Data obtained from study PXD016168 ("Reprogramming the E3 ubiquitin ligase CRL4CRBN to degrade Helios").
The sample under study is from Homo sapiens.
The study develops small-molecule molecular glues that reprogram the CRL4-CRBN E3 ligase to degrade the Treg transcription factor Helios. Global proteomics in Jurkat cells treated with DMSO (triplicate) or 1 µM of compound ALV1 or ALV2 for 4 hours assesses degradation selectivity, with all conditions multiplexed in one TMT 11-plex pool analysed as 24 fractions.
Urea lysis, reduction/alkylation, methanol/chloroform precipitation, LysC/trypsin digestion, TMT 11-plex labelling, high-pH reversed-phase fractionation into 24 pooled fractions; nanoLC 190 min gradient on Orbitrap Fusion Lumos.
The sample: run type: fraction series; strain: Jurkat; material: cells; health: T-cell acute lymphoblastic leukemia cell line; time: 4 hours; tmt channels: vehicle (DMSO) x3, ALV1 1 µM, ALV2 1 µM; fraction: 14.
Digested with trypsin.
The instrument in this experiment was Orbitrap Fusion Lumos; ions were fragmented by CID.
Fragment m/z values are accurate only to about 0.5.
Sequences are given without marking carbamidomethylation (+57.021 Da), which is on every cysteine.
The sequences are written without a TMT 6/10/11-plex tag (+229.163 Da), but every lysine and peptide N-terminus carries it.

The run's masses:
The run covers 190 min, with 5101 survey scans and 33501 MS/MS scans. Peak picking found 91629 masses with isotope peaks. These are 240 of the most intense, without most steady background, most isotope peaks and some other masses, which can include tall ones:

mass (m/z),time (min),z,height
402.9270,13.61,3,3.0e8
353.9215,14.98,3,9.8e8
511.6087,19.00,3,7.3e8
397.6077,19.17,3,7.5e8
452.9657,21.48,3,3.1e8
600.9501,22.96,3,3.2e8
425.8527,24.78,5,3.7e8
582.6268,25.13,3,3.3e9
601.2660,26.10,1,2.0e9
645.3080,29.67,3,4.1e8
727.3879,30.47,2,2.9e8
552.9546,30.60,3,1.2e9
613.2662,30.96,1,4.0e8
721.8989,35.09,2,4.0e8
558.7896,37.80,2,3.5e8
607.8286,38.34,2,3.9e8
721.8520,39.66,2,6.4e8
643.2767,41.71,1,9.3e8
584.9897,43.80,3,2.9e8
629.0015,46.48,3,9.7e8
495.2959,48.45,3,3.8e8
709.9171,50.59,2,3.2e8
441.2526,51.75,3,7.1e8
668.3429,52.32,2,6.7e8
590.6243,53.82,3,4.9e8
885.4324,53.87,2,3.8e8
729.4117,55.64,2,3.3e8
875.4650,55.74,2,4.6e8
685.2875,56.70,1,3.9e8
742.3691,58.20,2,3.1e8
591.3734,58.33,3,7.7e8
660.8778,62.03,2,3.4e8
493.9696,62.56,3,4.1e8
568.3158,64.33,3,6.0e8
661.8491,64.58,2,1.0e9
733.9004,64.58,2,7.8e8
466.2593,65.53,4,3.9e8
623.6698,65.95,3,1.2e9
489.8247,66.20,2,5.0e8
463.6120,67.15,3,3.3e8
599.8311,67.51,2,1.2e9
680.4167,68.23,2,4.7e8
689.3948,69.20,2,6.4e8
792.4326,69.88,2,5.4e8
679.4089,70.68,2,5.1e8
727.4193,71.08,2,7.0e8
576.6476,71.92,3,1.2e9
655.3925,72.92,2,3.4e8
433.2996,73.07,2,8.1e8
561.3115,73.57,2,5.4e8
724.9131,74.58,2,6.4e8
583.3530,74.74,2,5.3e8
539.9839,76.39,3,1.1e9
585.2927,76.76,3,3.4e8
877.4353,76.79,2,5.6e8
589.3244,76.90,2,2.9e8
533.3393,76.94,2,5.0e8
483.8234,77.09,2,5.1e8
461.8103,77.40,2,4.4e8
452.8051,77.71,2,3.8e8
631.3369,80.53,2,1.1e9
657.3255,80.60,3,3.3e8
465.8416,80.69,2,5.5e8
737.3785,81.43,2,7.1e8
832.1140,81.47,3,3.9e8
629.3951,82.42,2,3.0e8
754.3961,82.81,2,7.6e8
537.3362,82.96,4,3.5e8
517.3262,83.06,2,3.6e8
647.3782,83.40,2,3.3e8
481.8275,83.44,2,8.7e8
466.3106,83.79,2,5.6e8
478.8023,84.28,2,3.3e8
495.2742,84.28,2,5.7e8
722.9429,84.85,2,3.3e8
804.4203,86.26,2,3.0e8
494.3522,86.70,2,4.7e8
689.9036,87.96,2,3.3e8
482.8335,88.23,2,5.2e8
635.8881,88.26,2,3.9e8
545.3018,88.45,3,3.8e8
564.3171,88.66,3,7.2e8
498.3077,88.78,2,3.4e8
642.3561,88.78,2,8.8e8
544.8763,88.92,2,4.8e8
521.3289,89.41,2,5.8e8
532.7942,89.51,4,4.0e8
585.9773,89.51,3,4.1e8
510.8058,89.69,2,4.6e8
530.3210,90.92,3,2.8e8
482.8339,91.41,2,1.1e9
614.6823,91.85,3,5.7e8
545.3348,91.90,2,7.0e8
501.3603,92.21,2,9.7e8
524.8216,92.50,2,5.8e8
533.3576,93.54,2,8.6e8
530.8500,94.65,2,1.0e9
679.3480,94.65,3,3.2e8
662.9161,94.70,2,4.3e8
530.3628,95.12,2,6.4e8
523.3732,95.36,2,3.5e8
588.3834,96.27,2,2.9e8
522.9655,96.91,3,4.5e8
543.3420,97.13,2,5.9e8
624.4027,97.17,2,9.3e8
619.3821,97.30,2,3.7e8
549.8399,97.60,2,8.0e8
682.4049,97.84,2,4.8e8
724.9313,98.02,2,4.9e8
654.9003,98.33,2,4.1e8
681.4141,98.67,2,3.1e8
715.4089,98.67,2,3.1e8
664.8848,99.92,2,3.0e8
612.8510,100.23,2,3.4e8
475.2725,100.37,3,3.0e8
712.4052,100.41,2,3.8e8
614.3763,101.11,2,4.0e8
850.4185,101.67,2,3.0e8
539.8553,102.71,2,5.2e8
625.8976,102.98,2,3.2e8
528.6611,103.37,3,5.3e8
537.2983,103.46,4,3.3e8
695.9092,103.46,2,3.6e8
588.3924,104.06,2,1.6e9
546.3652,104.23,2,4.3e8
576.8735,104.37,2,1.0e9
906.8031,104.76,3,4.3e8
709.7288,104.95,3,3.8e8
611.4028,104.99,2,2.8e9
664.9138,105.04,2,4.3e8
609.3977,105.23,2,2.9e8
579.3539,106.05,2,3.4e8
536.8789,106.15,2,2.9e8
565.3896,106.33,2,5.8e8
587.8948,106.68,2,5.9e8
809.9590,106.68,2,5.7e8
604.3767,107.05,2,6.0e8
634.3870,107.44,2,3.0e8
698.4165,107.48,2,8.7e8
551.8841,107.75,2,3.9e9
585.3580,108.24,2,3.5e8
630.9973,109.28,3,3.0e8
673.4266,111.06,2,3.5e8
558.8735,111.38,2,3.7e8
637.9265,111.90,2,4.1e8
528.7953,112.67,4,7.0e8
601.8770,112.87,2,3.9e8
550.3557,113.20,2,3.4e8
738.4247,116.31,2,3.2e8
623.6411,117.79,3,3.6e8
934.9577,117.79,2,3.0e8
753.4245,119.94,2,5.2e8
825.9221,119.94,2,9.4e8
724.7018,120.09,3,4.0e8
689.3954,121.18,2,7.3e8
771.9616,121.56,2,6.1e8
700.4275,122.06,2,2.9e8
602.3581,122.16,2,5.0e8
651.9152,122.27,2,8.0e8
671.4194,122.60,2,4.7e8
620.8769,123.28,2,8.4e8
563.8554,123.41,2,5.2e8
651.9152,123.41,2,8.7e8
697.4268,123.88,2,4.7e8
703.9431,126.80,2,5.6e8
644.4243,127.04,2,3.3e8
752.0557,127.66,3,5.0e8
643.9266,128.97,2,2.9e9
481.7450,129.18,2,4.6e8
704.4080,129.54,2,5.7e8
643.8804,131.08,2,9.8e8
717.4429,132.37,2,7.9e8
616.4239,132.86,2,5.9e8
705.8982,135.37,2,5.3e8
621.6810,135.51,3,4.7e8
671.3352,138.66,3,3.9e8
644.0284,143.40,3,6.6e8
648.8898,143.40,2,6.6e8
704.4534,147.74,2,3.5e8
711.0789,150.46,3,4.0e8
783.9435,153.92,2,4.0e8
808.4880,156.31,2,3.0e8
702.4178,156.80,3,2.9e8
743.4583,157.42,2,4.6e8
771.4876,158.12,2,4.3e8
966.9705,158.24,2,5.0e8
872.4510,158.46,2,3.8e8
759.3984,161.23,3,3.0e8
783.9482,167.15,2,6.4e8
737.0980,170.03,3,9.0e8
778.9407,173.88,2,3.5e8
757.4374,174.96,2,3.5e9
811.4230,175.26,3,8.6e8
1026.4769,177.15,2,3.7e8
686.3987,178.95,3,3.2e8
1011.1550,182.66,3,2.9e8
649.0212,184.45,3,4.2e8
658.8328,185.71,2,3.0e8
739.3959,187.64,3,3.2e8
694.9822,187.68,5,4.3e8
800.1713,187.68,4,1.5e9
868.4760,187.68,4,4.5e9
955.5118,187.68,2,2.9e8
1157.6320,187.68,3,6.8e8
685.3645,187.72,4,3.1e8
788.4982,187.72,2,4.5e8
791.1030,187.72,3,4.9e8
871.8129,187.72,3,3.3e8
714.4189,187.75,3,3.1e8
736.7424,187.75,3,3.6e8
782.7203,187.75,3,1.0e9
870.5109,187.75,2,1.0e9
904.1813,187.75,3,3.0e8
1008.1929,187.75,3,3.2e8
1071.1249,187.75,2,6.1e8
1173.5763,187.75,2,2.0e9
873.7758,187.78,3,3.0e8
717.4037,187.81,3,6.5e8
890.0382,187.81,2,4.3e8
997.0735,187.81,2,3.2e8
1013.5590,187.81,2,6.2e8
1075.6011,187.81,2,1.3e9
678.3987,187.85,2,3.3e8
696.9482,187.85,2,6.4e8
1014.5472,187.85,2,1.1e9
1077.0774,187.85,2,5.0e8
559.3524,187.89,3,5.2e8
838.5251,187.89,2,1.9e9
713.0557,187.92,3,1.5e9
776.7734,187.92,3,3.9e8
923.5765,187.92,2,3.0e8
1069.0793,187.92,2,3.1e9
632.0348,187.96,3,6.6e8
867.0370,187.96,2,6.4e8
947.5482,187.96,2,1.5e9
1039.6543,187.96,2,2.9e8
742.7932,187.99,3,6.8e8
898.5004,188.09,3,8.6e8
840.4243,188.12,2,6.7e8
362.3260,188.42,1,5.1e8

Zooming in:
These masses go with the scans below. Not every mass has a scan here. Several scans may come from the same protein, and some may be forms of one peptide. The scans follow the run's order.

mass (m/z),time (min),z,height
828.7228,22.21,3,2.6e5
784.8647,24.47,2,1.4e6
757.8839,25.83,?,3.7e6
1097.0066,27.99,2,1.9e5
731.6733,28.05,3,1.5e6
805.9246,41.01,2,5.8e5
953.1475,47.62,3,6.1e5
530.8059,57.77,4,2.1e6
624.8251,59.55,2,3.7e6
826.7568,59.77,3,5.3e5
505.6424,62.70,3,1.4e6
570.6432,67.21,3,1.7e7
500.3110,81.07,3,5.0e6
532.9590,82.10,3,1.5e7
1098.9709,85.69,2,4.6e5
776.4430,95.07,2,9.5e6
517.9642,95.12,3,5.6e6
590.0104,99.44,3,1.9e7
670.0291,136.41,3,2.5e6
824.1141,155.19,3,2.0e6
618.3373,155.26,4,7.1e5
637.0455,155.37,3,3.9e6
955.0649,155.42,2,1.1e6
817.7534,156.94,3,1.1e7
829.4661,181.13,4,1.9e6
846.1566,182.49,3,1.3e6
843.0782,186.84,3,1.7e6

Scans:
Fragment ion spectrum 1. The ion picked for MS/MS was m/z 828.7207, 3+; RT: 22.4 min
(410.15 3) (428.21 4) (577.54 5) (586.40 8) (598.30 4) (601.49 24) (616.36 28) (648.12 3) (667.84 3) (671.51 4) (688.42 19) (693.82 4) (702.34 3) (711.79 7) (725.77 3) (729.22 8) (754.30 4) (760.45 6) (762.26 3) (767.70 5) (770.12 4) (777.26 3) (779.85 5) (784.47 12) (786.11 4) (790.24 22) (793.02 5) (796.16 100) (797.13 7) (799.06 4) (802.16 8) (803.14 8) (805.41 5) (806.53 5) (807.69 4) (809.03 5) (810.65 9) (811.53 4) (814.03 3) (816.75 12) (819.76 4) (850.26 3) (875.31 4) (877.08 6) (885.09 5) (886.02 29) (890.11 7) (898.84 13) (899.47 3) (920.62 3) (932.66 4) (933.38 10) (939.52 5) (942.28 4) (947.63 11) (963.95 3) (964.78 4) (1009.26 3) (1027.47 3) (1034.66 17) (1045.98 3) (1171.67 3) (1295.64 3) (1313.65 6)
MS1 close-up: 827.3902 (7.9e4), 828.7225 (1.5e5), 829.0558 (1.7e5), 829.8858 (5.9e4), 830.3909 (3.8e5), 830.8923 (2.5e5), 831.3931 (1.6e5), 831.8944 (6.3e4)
Possible identities:
- TESS[Phospho]PSEASQHSMQSPQK, 0.90
- TES[Phospho]SPSEASQHSMQSPQK, 0.05
Fragment assignments, assuming the first: 586.40 [y8^2] | 601.49 [y3] | 616.36 [b4-H3PO4] | 671.51 [y4-NH3] | 688.42 [y4] | 786.11 [b13-H3PO4^2] | 796.16 [precursor-H3PO4^3] | 816.75 [y5] | 886.02 [y14^2] | 898.84 [b14^2] | 920.62 [y15-H3PO4^2] | 933.38 [b15-H2O^2] | 947.63 [y6] | 1027.47 [b7] | 1034.66 [y7] | 1171.67 [y8] | 1295.64 [b10-H2O] | 1313.65 [b10]

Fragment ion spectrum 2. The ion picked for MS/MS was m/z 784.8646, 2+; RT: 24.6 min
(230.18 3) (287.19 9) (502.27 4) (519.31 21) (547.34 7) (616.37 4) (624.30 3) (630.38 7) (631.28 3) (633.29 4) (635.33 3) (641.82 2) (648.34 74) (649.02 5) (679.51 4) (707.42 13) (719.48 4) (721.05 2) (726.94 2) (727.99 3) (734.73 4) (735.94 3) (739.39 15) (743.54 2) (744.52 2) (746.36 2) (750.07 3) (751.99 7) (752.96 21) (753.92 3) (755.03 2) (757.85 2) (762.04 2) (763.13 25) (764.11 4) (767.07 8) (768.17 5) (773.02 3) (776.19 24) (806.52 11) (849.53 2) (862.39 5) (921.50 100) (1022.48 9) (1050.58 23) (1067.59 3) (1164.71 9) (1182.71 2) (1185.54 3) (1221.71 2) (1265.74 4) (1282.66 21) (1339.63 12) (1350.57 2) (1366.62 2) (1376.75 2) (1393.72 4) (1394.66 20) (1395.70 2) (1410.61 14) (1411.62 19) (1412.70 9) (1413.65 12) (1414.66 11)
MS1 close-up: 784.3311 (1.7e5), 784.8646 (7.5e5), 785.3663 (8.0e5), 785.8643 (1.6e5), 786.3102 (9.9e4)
Possible identities:
- GPYCVDENTER, 0.99
Fragment assignments: 287.19 [b1 or y2-NH3] | 502.27 [y4-NH3] | 519.31 [y4] | 547.34 [b3] | 630.38 [y5-H2O] | 648.34 [y5] | 679.51 [a4] | 707.42 [b4] | 746.36 [y6-NH3] | 776.19 [precursor-H2O^2] | 806.52 [b5] | 862.39 [y7] | 921.50 [b6] | 1022.48 [y8] | 1050.58 [b7] | 1164.71 [b8] | 1185.54 [y9] | 1265.74 [b9] | 1282.66 [y10] | 1376.75 [b10-H2O] | 1394.66 [b10] | 1395.70 [b10 iso1]

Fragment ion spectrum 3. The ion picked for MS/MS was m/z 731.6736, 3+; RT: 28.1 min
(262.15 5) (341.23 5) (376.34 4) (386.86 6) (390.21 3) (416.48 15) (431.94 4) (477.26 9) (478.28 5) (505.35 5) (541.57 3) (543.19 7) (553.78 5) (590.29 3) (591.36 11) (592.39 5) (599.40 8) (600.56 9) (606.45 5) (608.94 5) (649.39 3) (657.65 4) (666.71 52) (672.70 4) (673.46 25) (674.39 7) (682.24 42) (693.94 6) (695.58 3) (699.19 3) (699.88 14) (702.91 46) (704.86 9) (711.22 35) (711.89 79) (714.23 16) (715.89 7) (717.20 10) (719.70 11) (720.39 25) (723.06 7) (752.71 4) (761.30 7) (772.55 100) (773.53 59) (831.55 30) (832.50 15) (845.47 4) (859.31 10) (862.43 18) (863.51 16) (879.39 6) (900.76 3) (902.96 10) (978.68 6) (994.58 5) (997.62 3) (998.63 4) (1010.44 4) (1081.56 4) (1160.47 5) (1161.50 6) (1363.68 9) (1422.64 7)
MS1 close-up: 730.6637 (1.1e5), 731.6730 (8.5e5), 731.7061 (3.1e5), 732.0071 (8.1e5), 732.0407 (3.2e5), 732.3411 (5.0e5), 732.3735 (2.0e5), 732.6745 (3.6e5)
Possible identities:
- ESLNVPQDSDCQNSQSR, 0.99
Fragment assignments: 262.15 [y2] | 390.21 [y3] | 477.26 [y4] | 591.36 [y5] | 592.39 [y5 iso1] | 600.56 [b9^2] | 673.46 [b4] | 674.39 [b4 iso1] | 711.22 [y12^2] | 772.55 [b5] | 773.53 [b5 iso1] | 859.31 [b13^2] | 862.43 [y7-NH3] | 879.39 [y7] | 994.58 [y8] | 997.62 [b7] | 1081.56 [y9]

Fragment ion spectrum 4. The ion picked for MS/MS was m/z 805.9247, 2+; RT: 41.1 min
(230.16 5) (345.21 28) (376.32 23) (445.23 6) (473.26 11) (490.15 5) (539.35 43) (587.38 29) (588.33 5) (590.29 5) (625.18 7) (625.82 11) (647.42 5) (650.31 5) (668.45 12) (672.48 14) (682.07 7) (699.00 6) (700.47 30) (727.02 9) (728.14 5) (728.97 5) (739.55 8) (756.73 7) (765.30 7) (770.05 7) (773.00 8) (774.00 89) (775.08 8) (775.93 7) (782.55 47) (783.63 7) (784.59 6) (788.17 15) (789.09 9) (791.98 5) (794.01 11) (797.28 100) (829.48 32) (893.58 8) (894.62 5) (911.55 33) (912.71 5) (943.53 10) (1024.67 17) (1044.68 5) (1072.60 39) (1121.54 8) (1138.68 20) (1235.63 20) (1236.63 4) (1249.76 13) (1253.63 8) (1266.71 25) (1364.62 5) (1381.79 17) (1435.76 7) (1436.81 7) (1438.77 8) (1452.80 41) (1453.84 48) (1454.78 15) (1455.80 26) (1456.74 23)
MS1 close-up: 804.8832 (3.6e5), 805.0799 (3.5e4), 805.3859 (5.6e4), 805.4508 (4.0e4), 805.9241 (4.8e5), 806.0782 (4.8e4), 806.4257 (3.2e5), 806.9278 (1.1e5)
Possible identities:
- DQNIEDQYK, 0.99
Fragment assignments: 345.21 [b1] | 376.32 [y1] | 445.23 [a2] | 473.26 [b2] | 539.35 [y2] | 587.38 [b3] | 588.33 [b3 iso1] | 672.48 [a4] | 700.47 [b4] | 782.55 [y4] | 783.63 [y4 iso1] | 797.28 [precursor-H2O^2] | 829.48 [b5] | 893.58 [y5-H2O] | 894.62 [y5-H2O iso1] | 911.55 [y5] | 912.71 [y5 iso1] | 1024.67 [y6] | 1044.68 [a7] | 1072.60 [b7] | 1138.68 [y7] | 1235.63 [b8] | 1236.63 [b8 iso1] | 1249.76 [y8-NH3] | 1266.71 [y8]

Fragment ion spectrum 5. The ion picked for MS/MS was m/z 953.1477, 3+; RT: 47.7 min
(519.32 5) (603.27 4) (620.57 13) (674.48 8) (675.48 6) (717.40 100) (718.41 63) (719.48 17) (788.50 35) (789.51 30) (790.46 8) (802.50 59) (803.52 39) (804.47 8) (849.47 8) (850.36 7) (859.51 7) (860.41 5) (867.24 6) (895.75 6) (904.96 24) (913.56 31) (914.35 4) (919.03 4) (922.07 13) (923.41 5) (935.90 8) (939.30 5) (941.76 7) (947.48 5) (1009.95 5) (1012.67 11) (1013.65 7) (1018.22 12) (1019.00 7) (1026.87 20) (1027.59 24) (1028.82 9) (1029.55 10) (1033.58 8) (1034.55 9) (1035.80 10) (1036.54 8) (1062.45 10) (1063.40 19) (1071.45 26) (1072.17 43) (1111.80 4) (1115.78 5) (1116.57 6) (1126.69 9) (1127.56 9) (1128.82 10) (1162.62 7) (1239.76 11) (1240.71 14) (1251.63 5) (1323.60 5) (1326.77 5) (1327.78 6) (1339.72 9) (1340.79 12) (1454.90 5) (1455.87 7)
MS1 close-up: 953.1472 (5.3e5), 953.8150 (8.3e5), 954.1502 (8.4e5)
Possible identities:
- GGTSAAQPLNLSQNQQSSAAPTSQER, 0.99
Fragment assignments: 519.32 [y4] | 620.57 [b11^2 or y5] | 674.48 [b6] | 717.40 [y6] | 788.50 [y7] | 802.50 [b7] | 803.52 [b7 iso1] | 859.51 [y8] | 1012.67 [b9] | 1013.65 [b9 iso1] | 1026.87 [b19-H2O^2] | 1033.58 [y10] | 1035.80 [b19^2] | 1071.45 [b20^2] | 1126.69 [b10] | 1239.76 [b11] | 1326.77 [b12] | 1454.90 [b13]

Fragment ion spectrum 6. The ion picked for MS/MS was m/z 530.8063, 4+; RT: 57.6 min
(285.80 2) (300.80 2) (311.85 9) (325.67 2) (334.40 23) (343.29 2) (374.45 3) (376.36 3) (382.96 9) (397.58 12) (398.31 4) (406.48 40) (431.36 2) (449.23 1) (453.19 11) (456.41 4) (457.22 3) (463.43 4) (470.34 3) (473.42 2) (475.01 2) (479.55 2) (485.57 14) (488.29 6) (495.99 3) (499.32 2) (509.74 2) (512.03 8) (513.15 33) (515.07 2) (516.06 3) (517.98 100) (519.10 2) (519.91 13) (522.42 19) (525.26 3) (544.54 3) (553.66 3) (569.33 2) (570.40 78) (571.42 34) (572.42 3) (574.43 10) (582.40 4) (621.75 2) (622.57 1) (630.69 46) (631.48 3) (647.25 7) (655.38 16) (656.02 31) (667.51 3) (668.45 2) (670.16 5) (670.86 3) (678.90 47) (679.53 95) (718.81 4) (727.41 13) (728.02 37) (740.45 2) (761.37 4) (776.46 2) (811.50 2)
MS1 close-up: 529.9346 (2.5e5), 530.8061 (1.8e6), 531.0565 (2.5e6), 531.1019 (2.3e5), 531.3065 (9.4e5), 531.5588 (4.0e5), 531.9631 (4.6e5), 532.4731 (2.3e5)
Possible identities:
- LLNPPPPVHDPNHSK, 0.99
Fragment assignments: 334.40 [b4^2] | 376.36 [y1] | 406.48 [y5^2] | 453.19 [y10^3] | 456.41 [b2] | 463.43 [y2] | 485.57 [y11^3] | 517.98 [y12^3] | 570.40 [b3] | 571.42 [b3 iso1] | 630.69 [y9^2] | 655.38 [b10^2] | 667.51 [b4] | 678.90 [y10^2] | 727.41 [y11^2]

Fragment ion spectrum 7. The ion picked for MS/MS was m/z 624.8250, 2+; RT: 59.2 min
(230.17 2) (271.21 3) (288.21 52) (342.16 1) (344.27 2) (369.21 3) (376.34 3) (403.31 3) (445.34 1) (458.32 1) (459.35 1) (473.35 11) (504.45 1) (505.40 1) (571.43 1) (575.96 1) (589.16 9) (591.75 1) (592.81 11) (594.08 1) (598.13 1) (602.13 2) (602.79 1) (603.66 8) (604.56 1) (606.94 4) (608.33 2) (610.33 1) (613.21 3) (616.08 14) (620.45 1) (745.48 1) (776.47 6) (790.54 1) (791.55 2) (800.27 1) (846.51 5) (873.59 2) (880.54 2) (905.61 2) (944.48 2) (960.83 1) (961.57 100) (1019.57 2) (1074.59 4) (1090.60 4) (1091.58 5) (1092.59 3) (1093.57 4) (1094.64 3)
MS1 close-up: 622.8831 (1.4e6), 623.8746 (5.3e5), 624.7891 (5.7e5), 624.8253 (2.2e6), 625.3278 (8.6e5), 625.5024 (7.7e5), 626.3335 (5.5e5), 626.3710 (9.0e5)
Possible identities:
- NEFPEDLR, 0.98
Fragment assignments: 271.21 [y2-NH3] | 288.21 [y2] | 344.27 [b1] | 403.31 [y3] | 473.35 [b2] | 616.08 [precursor-H2O^2] | 776.47 [y6] | 846.51 [b5] | 905.61 [y7] | 944.48 [b6-NH3] | 961.57 [b6] | 1074.59 [b7]

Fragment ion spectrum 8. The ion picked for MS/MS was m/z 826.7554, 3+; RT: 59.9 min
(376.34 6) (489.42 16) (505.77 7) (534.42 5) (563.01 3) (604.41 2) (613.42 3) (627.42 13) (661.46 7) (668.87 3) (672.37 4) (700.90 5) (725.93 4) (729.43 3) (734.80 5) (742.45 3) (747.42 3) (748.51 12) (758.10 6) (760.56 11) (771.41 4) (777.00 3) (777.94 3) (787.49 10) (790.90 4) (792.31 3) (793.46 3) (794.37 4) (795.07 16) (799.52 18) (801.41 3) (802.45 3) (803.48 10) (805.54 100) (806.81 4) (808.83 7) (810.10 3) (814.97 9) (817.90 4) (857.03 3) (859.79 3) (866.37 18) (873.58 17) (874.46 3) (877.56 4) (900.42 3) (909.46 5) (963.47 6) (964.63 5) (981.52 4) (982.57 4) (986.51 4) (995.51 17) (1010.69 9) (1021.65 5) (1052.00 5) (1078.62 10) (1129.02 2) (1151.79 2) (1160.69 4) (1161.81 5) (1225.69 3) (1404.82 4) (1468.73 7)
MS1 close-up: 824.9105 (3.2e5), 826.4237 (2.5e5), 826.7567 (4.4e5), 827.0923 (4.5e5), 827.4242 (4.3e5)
Possible identities:
- ALTSSALHGGEM[Oxidation]GGSESGDLK, 0.99
Fragment assignments: 376.34 [y1] | 489.42 [y2] | 534.42 [b9^2] | 563.01 [b10^2] | 604.41 [y3] | 613.42 [y10^2] | 627.42 [b11^2] | 661.46 [y4] | 700.90 [b12^2] | 729.43 [b13^2] | 734.80 [y13^2] | 742.45 [b6-H2O] | 748.51 [y5] | 758.10 [b14^2] | 760.56 [b6] | 801.41 [b15^2] | 803.48 [y14^2] | 866.37 [b16^2] | 873.58 [b7] | 874.46 [b7 iso1] | 877.56 [y6] | 909.46 [b17^2] | 995.51 [b19^2] | 1010.69 [b8] | 1021.65 [y8] | 1052.00 [b20^2] | 1078.62 [y9] | 1225.69 [y10] | 1468.73 [y13]

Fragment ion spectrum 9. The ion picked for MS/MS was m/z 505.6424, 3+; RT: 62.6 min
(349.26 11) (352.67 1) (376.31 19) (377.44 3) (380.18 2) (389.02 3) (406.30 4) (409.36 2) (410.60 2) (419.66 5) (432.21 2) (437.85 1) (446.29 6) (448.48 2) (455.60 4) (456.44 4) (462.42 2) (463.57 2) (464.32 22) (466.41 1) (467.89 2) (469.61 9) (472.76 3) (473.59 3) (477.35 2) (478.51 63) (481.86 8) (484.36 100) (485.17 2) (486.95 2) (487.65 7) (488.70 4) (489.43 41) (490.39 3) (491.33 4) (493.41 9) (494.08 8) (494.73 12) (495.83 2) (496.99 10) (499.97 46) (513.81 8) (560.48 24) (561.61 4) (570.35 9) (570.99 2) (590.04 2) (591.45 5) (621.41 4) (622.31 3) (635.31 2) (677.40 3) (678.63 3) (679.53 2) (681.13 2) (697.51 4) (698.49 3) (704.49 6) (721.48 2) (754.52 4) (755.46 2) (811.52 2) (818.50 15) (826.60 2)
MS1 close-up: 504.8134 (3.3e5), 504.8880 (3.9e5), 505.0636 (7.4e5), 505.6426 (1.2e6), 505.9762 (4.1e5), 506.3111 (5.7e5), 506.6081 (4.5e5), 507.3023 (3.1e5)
Possible identities:
- TM[Oxidation]LINHALK, 0.99
Fragment assignments: 349.26 [y4^2] | 376.31 [y1] | 377.44 [y1 iso1] | 406.30 [y5^2] | 478.51 [b6^2] | 489.43 [y2] | 490.39 [y2 iso1] | 499.97 [precursor-H2O^3] | 513.81 [b7^2] | 560.48 [y3] | 561.61 [y3 iso1] | 570.35 [b8^2] | 591.45 [b3] | 697.51 [y4] | 704.49 [b4] | 818.50 [b5]

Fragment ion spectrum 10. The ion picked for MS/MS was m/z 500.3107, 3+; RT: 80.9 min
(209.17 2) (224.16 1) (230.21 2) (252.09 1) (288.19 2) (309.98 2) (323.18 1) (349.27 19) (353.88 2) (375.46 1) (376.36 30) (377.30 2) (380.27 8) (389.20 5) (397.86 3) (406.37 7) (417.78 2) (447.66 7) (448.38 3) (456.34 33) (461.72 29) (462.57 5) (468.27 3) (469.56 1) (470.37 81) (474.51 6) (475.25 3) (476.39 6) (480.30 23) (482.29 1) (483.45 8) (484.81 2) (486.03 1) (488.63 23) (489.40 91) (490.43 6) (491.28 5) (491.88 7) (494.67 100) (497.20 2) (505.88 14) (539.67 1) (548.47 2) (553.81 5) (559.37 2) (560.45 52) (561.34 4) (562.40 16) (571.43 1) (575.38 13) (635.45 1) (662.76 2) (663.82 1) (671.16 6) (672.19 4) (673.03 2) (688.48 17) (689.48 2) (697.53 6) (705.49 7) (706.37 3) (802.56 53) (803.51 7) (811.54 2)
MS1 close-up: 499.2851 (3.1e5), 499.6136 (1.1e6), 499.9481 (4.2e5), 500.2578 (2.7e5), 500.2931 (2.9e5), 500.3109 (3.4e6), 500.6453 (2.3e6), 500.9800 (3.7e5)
Compared with scan 9, this peptide measures about 16.00 Da lighter. Recurring here: scan 9's y1, y2, y3, y4, y4^2 and y5^2. Moved by the same mass, divided by the ion's charge: that scan's b3 to 575.38, b4 to 688.48, b5 to 802.56, b6^2 to 470.37, b7^2 to 505.88.
Possible identities:
- TMLINHALK, 0.99
Fragment assignments: 349.27 [y4^2] | 376.36 [y1] | 377.30 [y1 iso1] | 406.37 [y5^2] | 461.72 [b6-H2O^2 or b6-NH3^2] | 470.37 [b6^2] | 489.40 [y2] | 490.43 [y2 iso1] | 494.67 [precursor-H2O^3] | 505.88 [b7^2] | 560.45 [y3] | 561.34 [y3 iso1] | 562.40 [b8^2] | 575.38 [b3] | 688.48 [b4] | 689.48 [b4 iso1] | 697.53 [y4] | 802.56 [b5] | 803.51 [b5 iso1]

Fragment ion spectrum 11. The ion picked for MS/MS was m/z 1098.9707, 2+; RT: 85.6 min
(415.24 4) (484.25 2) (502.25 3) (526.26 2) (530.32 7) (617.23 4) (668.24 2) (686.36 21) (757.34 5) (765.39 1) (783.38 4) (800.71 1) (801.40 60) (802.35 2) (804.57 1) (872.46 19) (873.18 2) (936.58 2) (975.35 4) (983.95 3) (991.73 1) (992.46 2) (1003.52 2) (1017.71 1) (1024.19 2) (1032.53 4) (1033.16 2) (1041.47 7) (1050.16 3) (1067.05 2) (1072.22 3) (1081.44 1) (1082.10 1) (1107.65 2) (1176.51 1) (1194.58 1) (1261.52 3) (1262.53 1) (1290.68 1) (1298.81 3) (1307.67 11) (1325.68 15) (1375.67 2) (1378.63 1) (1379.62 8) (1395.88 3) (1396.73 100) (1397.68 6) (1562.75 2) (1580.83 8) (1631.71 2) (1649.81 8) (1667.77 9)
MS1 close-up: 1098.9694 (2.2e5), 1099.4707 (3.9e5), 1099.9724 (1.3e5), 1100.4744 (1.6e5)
Possible identities:
- LGGS[Phospho]PTNGNSMAPSSPDSDP, 0.90
Fragment assignments: 415.24 [y4-H2O] | 530.32 [y5] | 617.23 [y6] | 686.36 [y7-H2O] | 783.38 [y8-H2O] | 801.40 [y8] | 802.35 [y8 iso1] | 872.46 [y9] | 936.58 [b7] | 1003.52 [y10] | 1107.65 [b9] | 1194.58 [b10] | 1261.52 [y13] | 1262.53 [y13 iso1] | 1298.81 [b12-H3PO4] | 1307.67 [b11-H2O] | 1325.68 [b11] | 1379.62 [b12-NH3] | 1395.88 [b13-H3PO4] | 1396.73 [b12] | 1397.68 [b12 iso1] | 1562.75 [b14-H2O] | 1580.83 [b14] | 1649.81 [b15-H2O] | 1667.77 [b15]

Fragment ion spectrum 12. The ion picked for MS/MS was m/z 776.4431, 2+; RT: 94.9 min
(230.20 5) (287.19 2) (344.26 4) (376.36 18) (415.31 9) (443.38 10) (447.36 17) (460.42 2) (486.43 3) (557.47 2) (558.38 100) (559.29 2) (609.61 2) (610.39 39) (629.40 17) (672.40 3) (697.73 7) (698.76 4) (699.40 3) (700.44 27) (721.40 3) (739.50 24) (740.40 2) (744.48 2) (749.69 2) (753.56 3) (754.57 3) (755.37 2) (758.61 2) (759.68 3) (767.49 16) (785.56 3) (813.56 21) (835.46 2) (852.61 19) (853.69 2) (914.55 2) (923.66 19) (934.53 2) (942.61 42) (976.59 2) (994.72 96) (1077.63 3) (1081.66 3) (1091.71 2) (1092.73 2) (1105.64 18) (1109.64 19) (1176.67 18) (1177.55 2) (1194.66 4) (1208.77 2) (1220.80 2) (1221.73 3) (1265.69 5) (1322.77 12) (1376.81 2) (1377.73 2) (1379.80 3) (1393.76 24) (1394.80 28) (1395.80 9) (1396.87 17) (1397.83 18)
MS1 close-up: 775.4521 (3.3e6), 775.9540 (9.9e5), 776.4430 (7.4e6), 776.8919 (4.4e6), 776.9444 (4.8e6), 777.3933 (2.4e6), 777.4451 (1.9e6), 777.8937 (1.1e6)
Possible identities:
- GGVDAALEYAK, 0.99
Fragment assignments: 344.26 [b2] | 376.36 [y1] | 415.31 [a3] | 443.38 [b3] | 447.36 [y2] | 558.38 [b4] | 559.29 [b4 iso1] | 610.39 [y3] | 629.40 [b5] | 672.40 [a6] | 700.44 [b6] | 721.40 [y4-H2O] | 739.50 [y4] | 740.40 [y4 iso1] | 767.49 [precursor-H2O^2] | 785.56 [a7] | 813.56 [b7] | 852.61 [y5] | 853.69 [y5 iso1] | 923.66 [y6] | 942.61 [b8] | 976.59 [y7-H2O] | 994.72 [y7] | 1077.63 [a9] | 1091.71 [y8-H2O] | 1105.64 [b9] | 1109.64 [y8] | 1176.67 [b10] | 1177.55 [b10 iso1] | 1265.69 [y10]

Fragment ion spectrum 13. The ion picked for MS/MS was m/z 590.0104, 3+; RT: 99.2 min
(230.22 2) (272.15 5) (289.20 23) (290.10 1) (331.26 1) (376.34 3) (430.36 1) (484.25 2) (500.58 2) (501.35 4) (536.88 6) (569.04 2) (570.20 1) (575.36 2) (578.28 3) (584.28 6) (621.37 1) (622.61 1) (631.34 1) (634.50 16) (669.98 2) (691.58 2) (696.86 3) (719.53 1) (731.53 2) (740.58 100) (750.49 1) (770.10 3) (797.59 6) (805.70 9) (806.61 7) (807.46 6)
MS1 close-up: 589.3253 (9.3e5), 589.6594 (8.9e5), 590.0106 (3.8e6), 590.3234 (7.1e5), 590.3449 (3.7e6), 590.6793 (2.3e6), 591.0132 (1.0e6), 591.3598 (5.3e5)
Possible identities:
- TVFGYLKPDNR, 0.99
Fragment assignments: 272.15 [y2-NH3] | 289.20 [y2] | 501.35 [y4] | 584.28 [precursor-H2O^3] | 634.50 [b4 or b7^2] | 669.98 [y9^2] | 740.58 [b9^2]

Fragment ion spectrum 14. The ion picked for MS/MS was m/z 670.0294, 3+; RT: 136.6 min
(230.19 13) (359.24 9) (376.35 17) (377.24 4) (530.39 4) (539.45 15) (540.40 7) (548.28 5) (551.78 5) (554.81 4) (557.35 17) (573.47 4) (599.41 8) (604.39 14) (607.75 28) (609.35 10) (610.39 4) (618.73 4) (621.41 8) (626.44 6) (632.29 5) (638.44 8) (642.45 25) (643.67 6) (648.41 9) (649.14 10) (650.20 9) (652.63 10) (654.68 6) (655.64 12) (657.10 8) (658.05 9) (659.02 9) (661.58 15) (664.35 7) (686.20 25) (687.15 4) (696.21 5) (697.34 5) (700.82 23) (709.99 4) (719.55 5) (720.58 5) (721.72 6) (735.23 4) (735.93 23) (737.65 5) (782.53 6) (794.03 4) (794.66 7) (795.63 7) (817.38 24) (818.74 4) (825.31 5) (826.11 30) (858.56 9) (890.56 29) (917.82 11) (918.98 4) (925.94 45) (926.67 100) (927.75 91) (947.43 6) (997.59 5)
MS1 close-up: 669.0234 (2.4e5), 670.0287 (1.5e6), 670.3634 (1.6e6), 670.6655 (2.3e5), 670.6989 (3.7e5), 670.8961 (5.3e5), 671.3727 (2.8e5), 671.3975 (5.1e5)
Possible identities: no reliable match

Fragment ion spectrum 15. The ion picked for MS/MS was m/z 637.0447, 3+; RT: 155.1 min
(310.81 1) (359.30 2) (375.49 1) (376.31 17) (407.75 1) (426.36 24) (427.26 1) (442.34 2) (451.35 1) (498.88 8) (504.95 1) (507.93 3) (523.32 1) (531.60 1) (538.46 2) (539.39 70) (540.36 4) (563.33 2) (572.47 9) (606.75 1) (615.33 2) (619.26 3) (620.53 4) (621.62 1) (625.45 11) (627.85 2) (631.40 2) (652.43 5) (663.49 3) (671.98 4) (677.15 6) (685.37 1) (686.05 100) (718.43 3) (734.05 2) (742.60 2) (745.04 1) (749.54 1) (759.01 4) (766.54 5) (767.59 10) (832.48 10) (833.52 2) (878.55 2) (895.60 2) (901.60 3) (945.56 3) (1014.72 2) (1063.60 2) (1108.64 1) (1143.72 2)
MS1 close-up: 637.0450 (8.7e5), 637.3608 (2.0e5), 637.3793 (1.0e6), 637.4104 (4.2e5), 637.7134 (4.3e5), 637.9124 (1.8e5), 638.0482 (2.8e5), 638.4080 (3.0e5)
Possible identities:
- PVPPPPSLENIYK, 0.99
Fragment assignments: 376.31 [y1] | 426.36 [b2] | 427.26 [b2 iso1] | 498.88 [b8-H2O^2] | 507.93 [b8^2] | 539.39 [y2] | 540.36 [y2 iso1] | 572.47 [b9^2] | 652.43 [y3] | 677.15 [b11-H2O^2] | 686.05 [b11^2] | 766.54 [y4] | 767.59 [b12^2] | 901.60 [b7] | 1014.72 [b8] | 1143.72 [b9]

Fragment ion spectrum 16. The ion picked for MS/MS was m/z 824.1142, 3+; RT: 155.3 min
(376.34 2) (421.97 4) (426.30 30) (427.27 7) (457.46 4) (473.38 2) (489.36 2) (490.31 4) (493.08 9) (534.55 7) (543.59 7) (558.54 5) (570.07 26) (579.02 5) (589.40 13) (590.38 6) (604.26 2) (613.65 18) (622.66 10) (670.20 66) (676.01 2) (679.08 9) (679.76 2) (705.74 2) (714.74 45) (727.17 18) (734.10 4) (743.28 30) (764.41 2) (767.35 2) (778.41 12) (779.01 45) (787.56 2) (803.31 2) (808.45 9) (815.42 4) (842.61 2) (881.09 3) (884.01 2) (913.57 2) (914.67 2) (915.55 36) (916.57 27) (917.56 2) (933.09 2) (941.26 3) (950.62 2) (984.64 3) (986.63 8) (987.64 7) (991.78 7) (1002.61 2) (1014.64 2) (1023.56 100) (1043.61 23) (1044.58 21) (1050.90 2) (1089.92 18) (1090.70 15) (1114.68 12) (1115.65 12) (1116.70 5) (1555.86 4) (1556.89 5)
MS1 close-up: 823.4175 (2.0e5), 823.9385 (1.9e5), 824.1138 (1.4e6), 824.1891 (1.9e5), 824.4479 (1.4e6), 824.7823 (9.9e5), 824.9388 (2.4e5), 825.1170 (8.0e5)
Possible identities:
- GTVAAAAAAATASIAGAPTQYPPGR, 0.90
Fragment assignments: 426.30 [y4] | 427.27 [y4 iso1] | 493.08 [b10^2] | 558.54 [b4] | 570.07 [b12-H2O^2] | 579.02 [b12^2] | 589.40 [y5] | 590.38 [y5 iso1] | 613.65 [b13-H2O^2] | 622.66 [b13^2] | 670.20 [b14-H2O^2] | 679.08 [b14^2] | 714.74 [b15^2] | 734.10 [b16-H2O^2] | 743.28 [b16^2] | 778.41 [b17^2] | 842.61 [b8] | 913.57 [b9] | 915.55 [y8] | 916.57 [y8 iso1] | 984.64 [b10] | 986.63 [y9] | 1043.61 [y10] | 1114.68 [y11] | 1555.86 [b17]

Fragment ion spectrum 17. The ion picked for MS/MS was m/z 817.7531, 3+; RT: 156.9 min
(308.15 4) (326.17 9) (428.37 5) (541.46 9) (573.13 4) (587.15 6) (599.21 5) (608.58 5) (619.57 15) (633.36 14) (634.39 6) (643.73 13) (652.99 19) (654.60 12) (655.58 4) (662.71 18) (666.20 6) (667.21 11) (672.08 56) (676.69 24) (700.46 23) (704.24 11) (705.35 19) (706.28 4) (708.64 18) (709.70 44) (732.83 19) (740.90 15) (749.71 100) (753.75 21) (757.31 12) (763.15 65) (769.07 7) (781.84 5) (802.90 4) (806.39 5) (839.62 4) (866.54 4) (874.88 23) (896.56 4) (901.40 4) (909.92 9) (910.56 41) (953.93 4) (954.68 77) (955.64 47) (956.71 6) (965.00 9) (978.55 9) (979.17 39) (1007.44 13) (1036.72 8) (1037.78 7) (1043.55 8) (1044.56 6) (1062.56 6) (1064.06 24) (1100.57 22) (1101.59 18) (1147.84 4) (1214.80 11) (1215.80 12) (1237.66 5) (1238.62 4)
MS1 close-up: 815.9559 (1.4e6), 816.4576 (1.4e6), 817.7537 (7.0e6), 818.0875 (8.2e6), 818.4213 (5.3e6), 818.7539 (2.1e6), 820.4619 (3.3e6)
Possible identities:
- VVILGQDPYHGPNQAHGLCF, 0.99
Fragment assignments: 308.15 [y2-H2O] | 326.17 [y2] | 428.37 [b2] | 541.46 [b3] | 619.57 [y11^2] | 633.36 [y5] | 634.39 [y5 iso1] | 652.99 [b16^3] | 654.60 [b4] | 655.58 [b4 iso1] | 672.08 [b17^3] | 676.69 [b10^2] | 704.24 [y6] | 705.35 [b11^2] | 708.64 [y19^3] | 709.70 [b18^3] | 749.71 [y13^2] | 753.75 [b12^2] | 763.15 [b19^3] | 839.62 [b6] | 874.88 [b14^2] | 909.92 [b15^2] | 954.68 [b7] | 955.64 [b7 iso1] | 978.55 [b16^2] | 1007.44 [b17^2] | 1043.55 [y9] | 1044.56 [y9 iso1] | 1064.06 [b18^2] | 1100.57 [y10] | 1101.59 [y10 iso1] | 1214.80 [b9] | 1237.66 [y11] | 1238.62 [y11 iso1]

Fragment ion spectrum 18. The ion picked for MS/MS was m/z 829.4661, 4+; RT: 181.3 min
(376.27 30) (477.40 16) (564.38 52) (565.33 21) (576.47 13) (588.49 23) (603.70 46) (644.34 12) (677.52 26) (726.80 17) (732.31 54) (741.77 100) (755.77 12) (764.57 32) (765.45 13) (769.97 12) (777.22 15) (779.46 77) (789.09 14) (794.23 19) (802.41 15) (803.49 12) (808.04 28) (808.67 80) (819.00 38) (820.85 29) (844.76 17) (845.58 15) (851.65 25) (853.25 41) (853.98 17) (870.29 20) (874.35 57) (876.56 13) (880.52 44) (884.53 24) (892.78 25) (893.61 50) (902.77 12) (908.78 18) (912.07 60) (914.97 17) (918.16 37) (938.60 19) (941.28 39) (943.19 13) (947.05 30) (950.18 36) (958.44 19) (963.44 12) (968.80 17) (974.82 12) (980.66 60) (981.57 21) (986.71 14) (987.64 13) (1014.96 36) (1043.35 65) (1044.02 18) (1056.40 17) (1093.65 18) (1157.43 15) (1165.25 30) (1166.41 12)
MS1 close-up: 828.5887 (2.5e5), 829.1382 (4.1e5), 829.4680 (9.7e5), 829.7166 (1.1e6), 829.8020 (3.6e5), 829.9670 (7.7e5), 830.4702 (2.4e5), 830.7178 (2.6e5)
Possible identities:
- LIESVSQPLENHGAPIIGHISESLSTK, 0.99
Fragment assignments: 376.27 [y1] | 477.40 [y2] | 564.38 [y3] | 565.33 [y3 iso1] | 677.52 [y4] | 741.77 [b19^3] | 764.57 [y5] | 765.45 [y5 iso1] | 779.46 [b20^3] | 789.09 [b12^2] | 853.25 [b14^2] | 870.29 [y15^2] | 876.56 [y6-NH3] | 880.52 [b23^3] | 893.61 [y6] | 918.16 [b24^3] | 938.60 [y16^2] | 947.05 [b25^3] | 958.44 [b16^2] | 980.66 [y7] | 981.57 [y7 iso1] | 986.71 [b7 or y17-H2O^2] | 1014.96 [b17^2] | 1043.35 [b18^2] | 1093.65 [y8] | 1165.25 [y20^2]

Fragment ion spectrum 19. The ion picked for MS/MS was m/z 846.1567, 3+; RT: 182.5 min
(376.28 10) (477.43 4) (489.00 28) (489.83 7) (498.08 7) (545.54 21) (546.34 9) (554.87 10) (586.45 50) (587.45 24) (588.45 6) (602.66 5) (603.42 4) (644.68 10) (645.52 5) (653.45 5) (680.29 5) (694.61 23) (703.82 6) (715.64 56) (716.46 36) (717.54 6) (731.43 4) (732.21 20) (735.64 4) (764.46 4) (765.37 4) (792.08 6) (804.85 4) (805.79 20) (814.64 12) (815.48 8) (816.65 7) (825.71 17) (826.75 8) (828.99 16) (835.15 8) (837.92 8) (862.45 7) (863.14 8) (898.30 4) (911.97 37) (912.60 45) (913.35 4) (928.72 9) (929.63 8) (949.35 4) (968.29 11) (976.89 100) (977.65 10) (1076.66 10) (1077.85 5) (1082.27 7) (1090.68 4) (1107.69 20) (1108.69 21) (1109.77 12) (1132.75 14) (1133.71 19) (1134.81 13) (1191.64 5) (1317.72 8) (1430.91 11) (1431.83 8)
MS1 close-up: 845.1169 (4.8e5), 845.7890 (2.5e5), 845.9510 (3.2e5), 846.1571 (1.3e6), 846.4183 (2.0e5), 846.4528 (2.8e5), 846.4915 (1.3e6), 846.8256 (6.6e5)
Possible identities:
- GHQLVETLPTVGFNVEPLK, 0.99
Fragment assignments: 376.28 [y1] | 498.08 [b7^2] | 586.45 [y3] | 587.45 [y3 iso1] | 644.68 [b10-H2O^2] | 653.45 [b10^2] | 715.64 [y11^2 or y4] | 731.43 [b12^2] | 764.46 [b5] | 814.64 [y5] | 911.97 [b15^2] | 928.72 [y6] | 1090.68 [b8-NH3] | 1107.69 [b8] | 1132.75 [y8]

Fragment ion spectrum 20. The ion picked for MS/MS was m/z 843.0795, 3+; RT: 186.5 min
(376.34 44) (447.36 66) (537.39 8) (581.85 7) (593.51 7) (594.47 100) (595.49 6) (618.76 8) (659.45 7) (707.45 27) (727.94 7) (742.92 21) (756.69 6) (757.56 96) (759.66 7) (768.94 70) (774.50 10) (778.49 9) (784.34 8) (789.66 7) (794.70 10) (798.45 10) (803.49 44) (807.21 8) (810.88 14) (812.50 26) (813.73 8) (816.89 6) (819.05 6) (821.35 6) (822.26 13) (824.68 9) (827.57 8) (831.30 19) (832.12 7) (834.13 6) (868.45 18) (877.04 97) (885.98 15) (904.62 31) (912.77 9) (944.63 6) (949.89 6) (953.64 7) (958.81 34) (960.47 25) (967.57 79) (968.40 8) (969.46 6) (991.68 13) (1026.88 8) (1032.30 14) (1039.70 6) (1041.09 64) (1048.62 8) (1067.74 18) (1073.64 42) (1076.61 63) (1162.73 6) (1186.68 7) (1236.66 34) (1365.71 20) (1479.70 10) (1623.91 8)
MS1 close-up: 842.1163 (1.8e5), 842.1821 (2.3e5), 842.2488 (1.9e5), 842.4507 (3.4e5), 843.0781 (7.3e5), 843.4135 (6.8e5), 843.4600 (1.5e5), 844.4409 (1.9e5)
Possible identities:
- QDWDGELYENGSFYFAK, 0.99
Fragment assignments: 376.34 [y1] | 447.36 [y2] | 537.39 [b7^2] | 581.85 [y8^2] | 594.47 [y3] | 595.49 [y3 iso1] | 618.76 [b8^2] | 659.45 [b3] | 727.94 [y10^2] | 757.56 [y4] | 768.94 [b11^2] | 774.50 [b4] | 784.34 [y11^2] | 803.49 [b12-H2O^2 or a5] | 812.50 [b12^2] | 868.45 [y13-H2O^2] | 877.04 [b13-H2O^2 or y13^2] | 885.98 [b13^2] | 904.62 [y5] | 958.81 [b14-H2O^2] | 960.47 [b6] | 967.57 [b14^2] | 991.68 [y6] | 1032.30 [b15-H2O^2] | 1041.09 [b15^2] | 1048.62 [y7] | 1067.74 [b16-H2O^2] | 1073.64 [b7] | 1076.61 [b16^2] | 1162.73 [y8] | 1236.66 [b8] | 1365.71 [b9] | 1479.70 [b10] | 1623.91 [b12]

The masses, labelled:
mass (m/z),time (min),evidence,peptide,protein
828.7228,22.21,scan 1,TESS[Phospho]PSEASQHSMQSPQK (site uncertain),SCML2
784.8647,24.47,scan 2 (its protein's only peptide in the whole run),GPYCVDENTER,NKD2 (rests on one peptide)
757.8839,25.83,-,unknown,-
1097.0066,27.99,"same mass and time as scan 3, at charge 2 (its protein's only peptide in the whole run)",ESLNVPQDSDCQNSQSR,NCOA6 (rests on one peptide)
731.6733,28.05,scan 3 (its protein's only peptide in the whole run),ESLNVPQDSDCQNSQSR,NCOA6 (rests on one peptide)
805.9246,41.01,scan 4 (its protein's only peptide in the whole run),DQNIEDQYK,ZNF844 (rests on one peptide)
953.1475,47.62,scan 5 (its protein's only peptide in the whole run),GGTSAAQPLNLSQNQQSSAAPTSQER,HIPK1 (rests on one peptide)
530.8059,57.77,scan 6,LLNPPPPVHDPNHSK,KANSL1
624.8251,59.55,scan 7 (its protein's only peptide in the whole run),NEFPEDLR,SYNJ2 (rests on one peptide)
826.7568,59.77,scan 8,ALTSSALHGGEM[Oxidation]GGSESGDLK,KANSL1
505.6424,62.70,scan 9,TM[Oxidation]LINHALK,ORC4
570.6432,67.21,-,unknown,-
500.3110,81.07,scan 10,TMLINHALK,ORC4
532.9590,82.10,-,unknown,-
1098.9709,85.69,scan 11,LGGS[Phospho]PTNGNSMAPSSPDSDP,NUDT10 (or a close relative)
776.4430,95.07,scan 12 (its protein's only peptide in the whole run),GGVDAALEYAK,GMIP (rests on one peptide)
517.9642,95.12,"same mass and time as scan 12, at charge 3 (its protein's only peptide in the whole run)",GGVDAALEYAK,GMIP (rests on one peptide)
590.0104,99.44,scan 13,TVFGYLKPDNR,SCML2
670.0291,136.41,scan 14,unknown,-
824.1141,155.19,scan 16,GTVAAAAAAATASIAGAPTQYPPGR,SNRPB
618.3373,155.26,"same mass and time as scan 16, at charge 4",GTVAAAAAAATASIAGAPTQYPPGR,SNRPB
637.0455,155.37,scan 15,PVPPPPSLENIYK,UNG
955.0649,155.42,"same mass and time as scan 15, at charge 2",PVPPPPSLENIYK,UNG
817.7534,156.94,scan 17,VVILGQDPYHGPNQAHGLCF,UNG
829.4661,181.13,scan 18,LIESVSQPLENHGAPIIGHISESLSTK,KANSL1
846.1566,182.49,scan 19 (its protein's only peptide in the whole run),GHQLVETLPTVGFNVEPLK,ARL11 (rests on one peptide)
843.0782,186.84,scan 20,QDWDGELYENGSFYFAK,CMAS

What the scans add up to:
- Scans 1 and 13: 2 peptides of Sex comb on midleg-like protein 2 (SCML2, Q9UQR0). These scans cover residues 253-270 and 408-418 of its 700 residues.
- Scans 6, 8 and 18: 3 peptides of KAT8 regulatory NSL complex subunit 1 (KANSL1, Q7Z3B3). These scans cover residues 182-202, 511-537 and 771-785 of its 1105 residues.
- Scans 15 and 17: 2 peptides of Uracil-DNA glycosylase (UNG, P13051). These scans cover residues 148-167 and 172-184 of its 313 residues.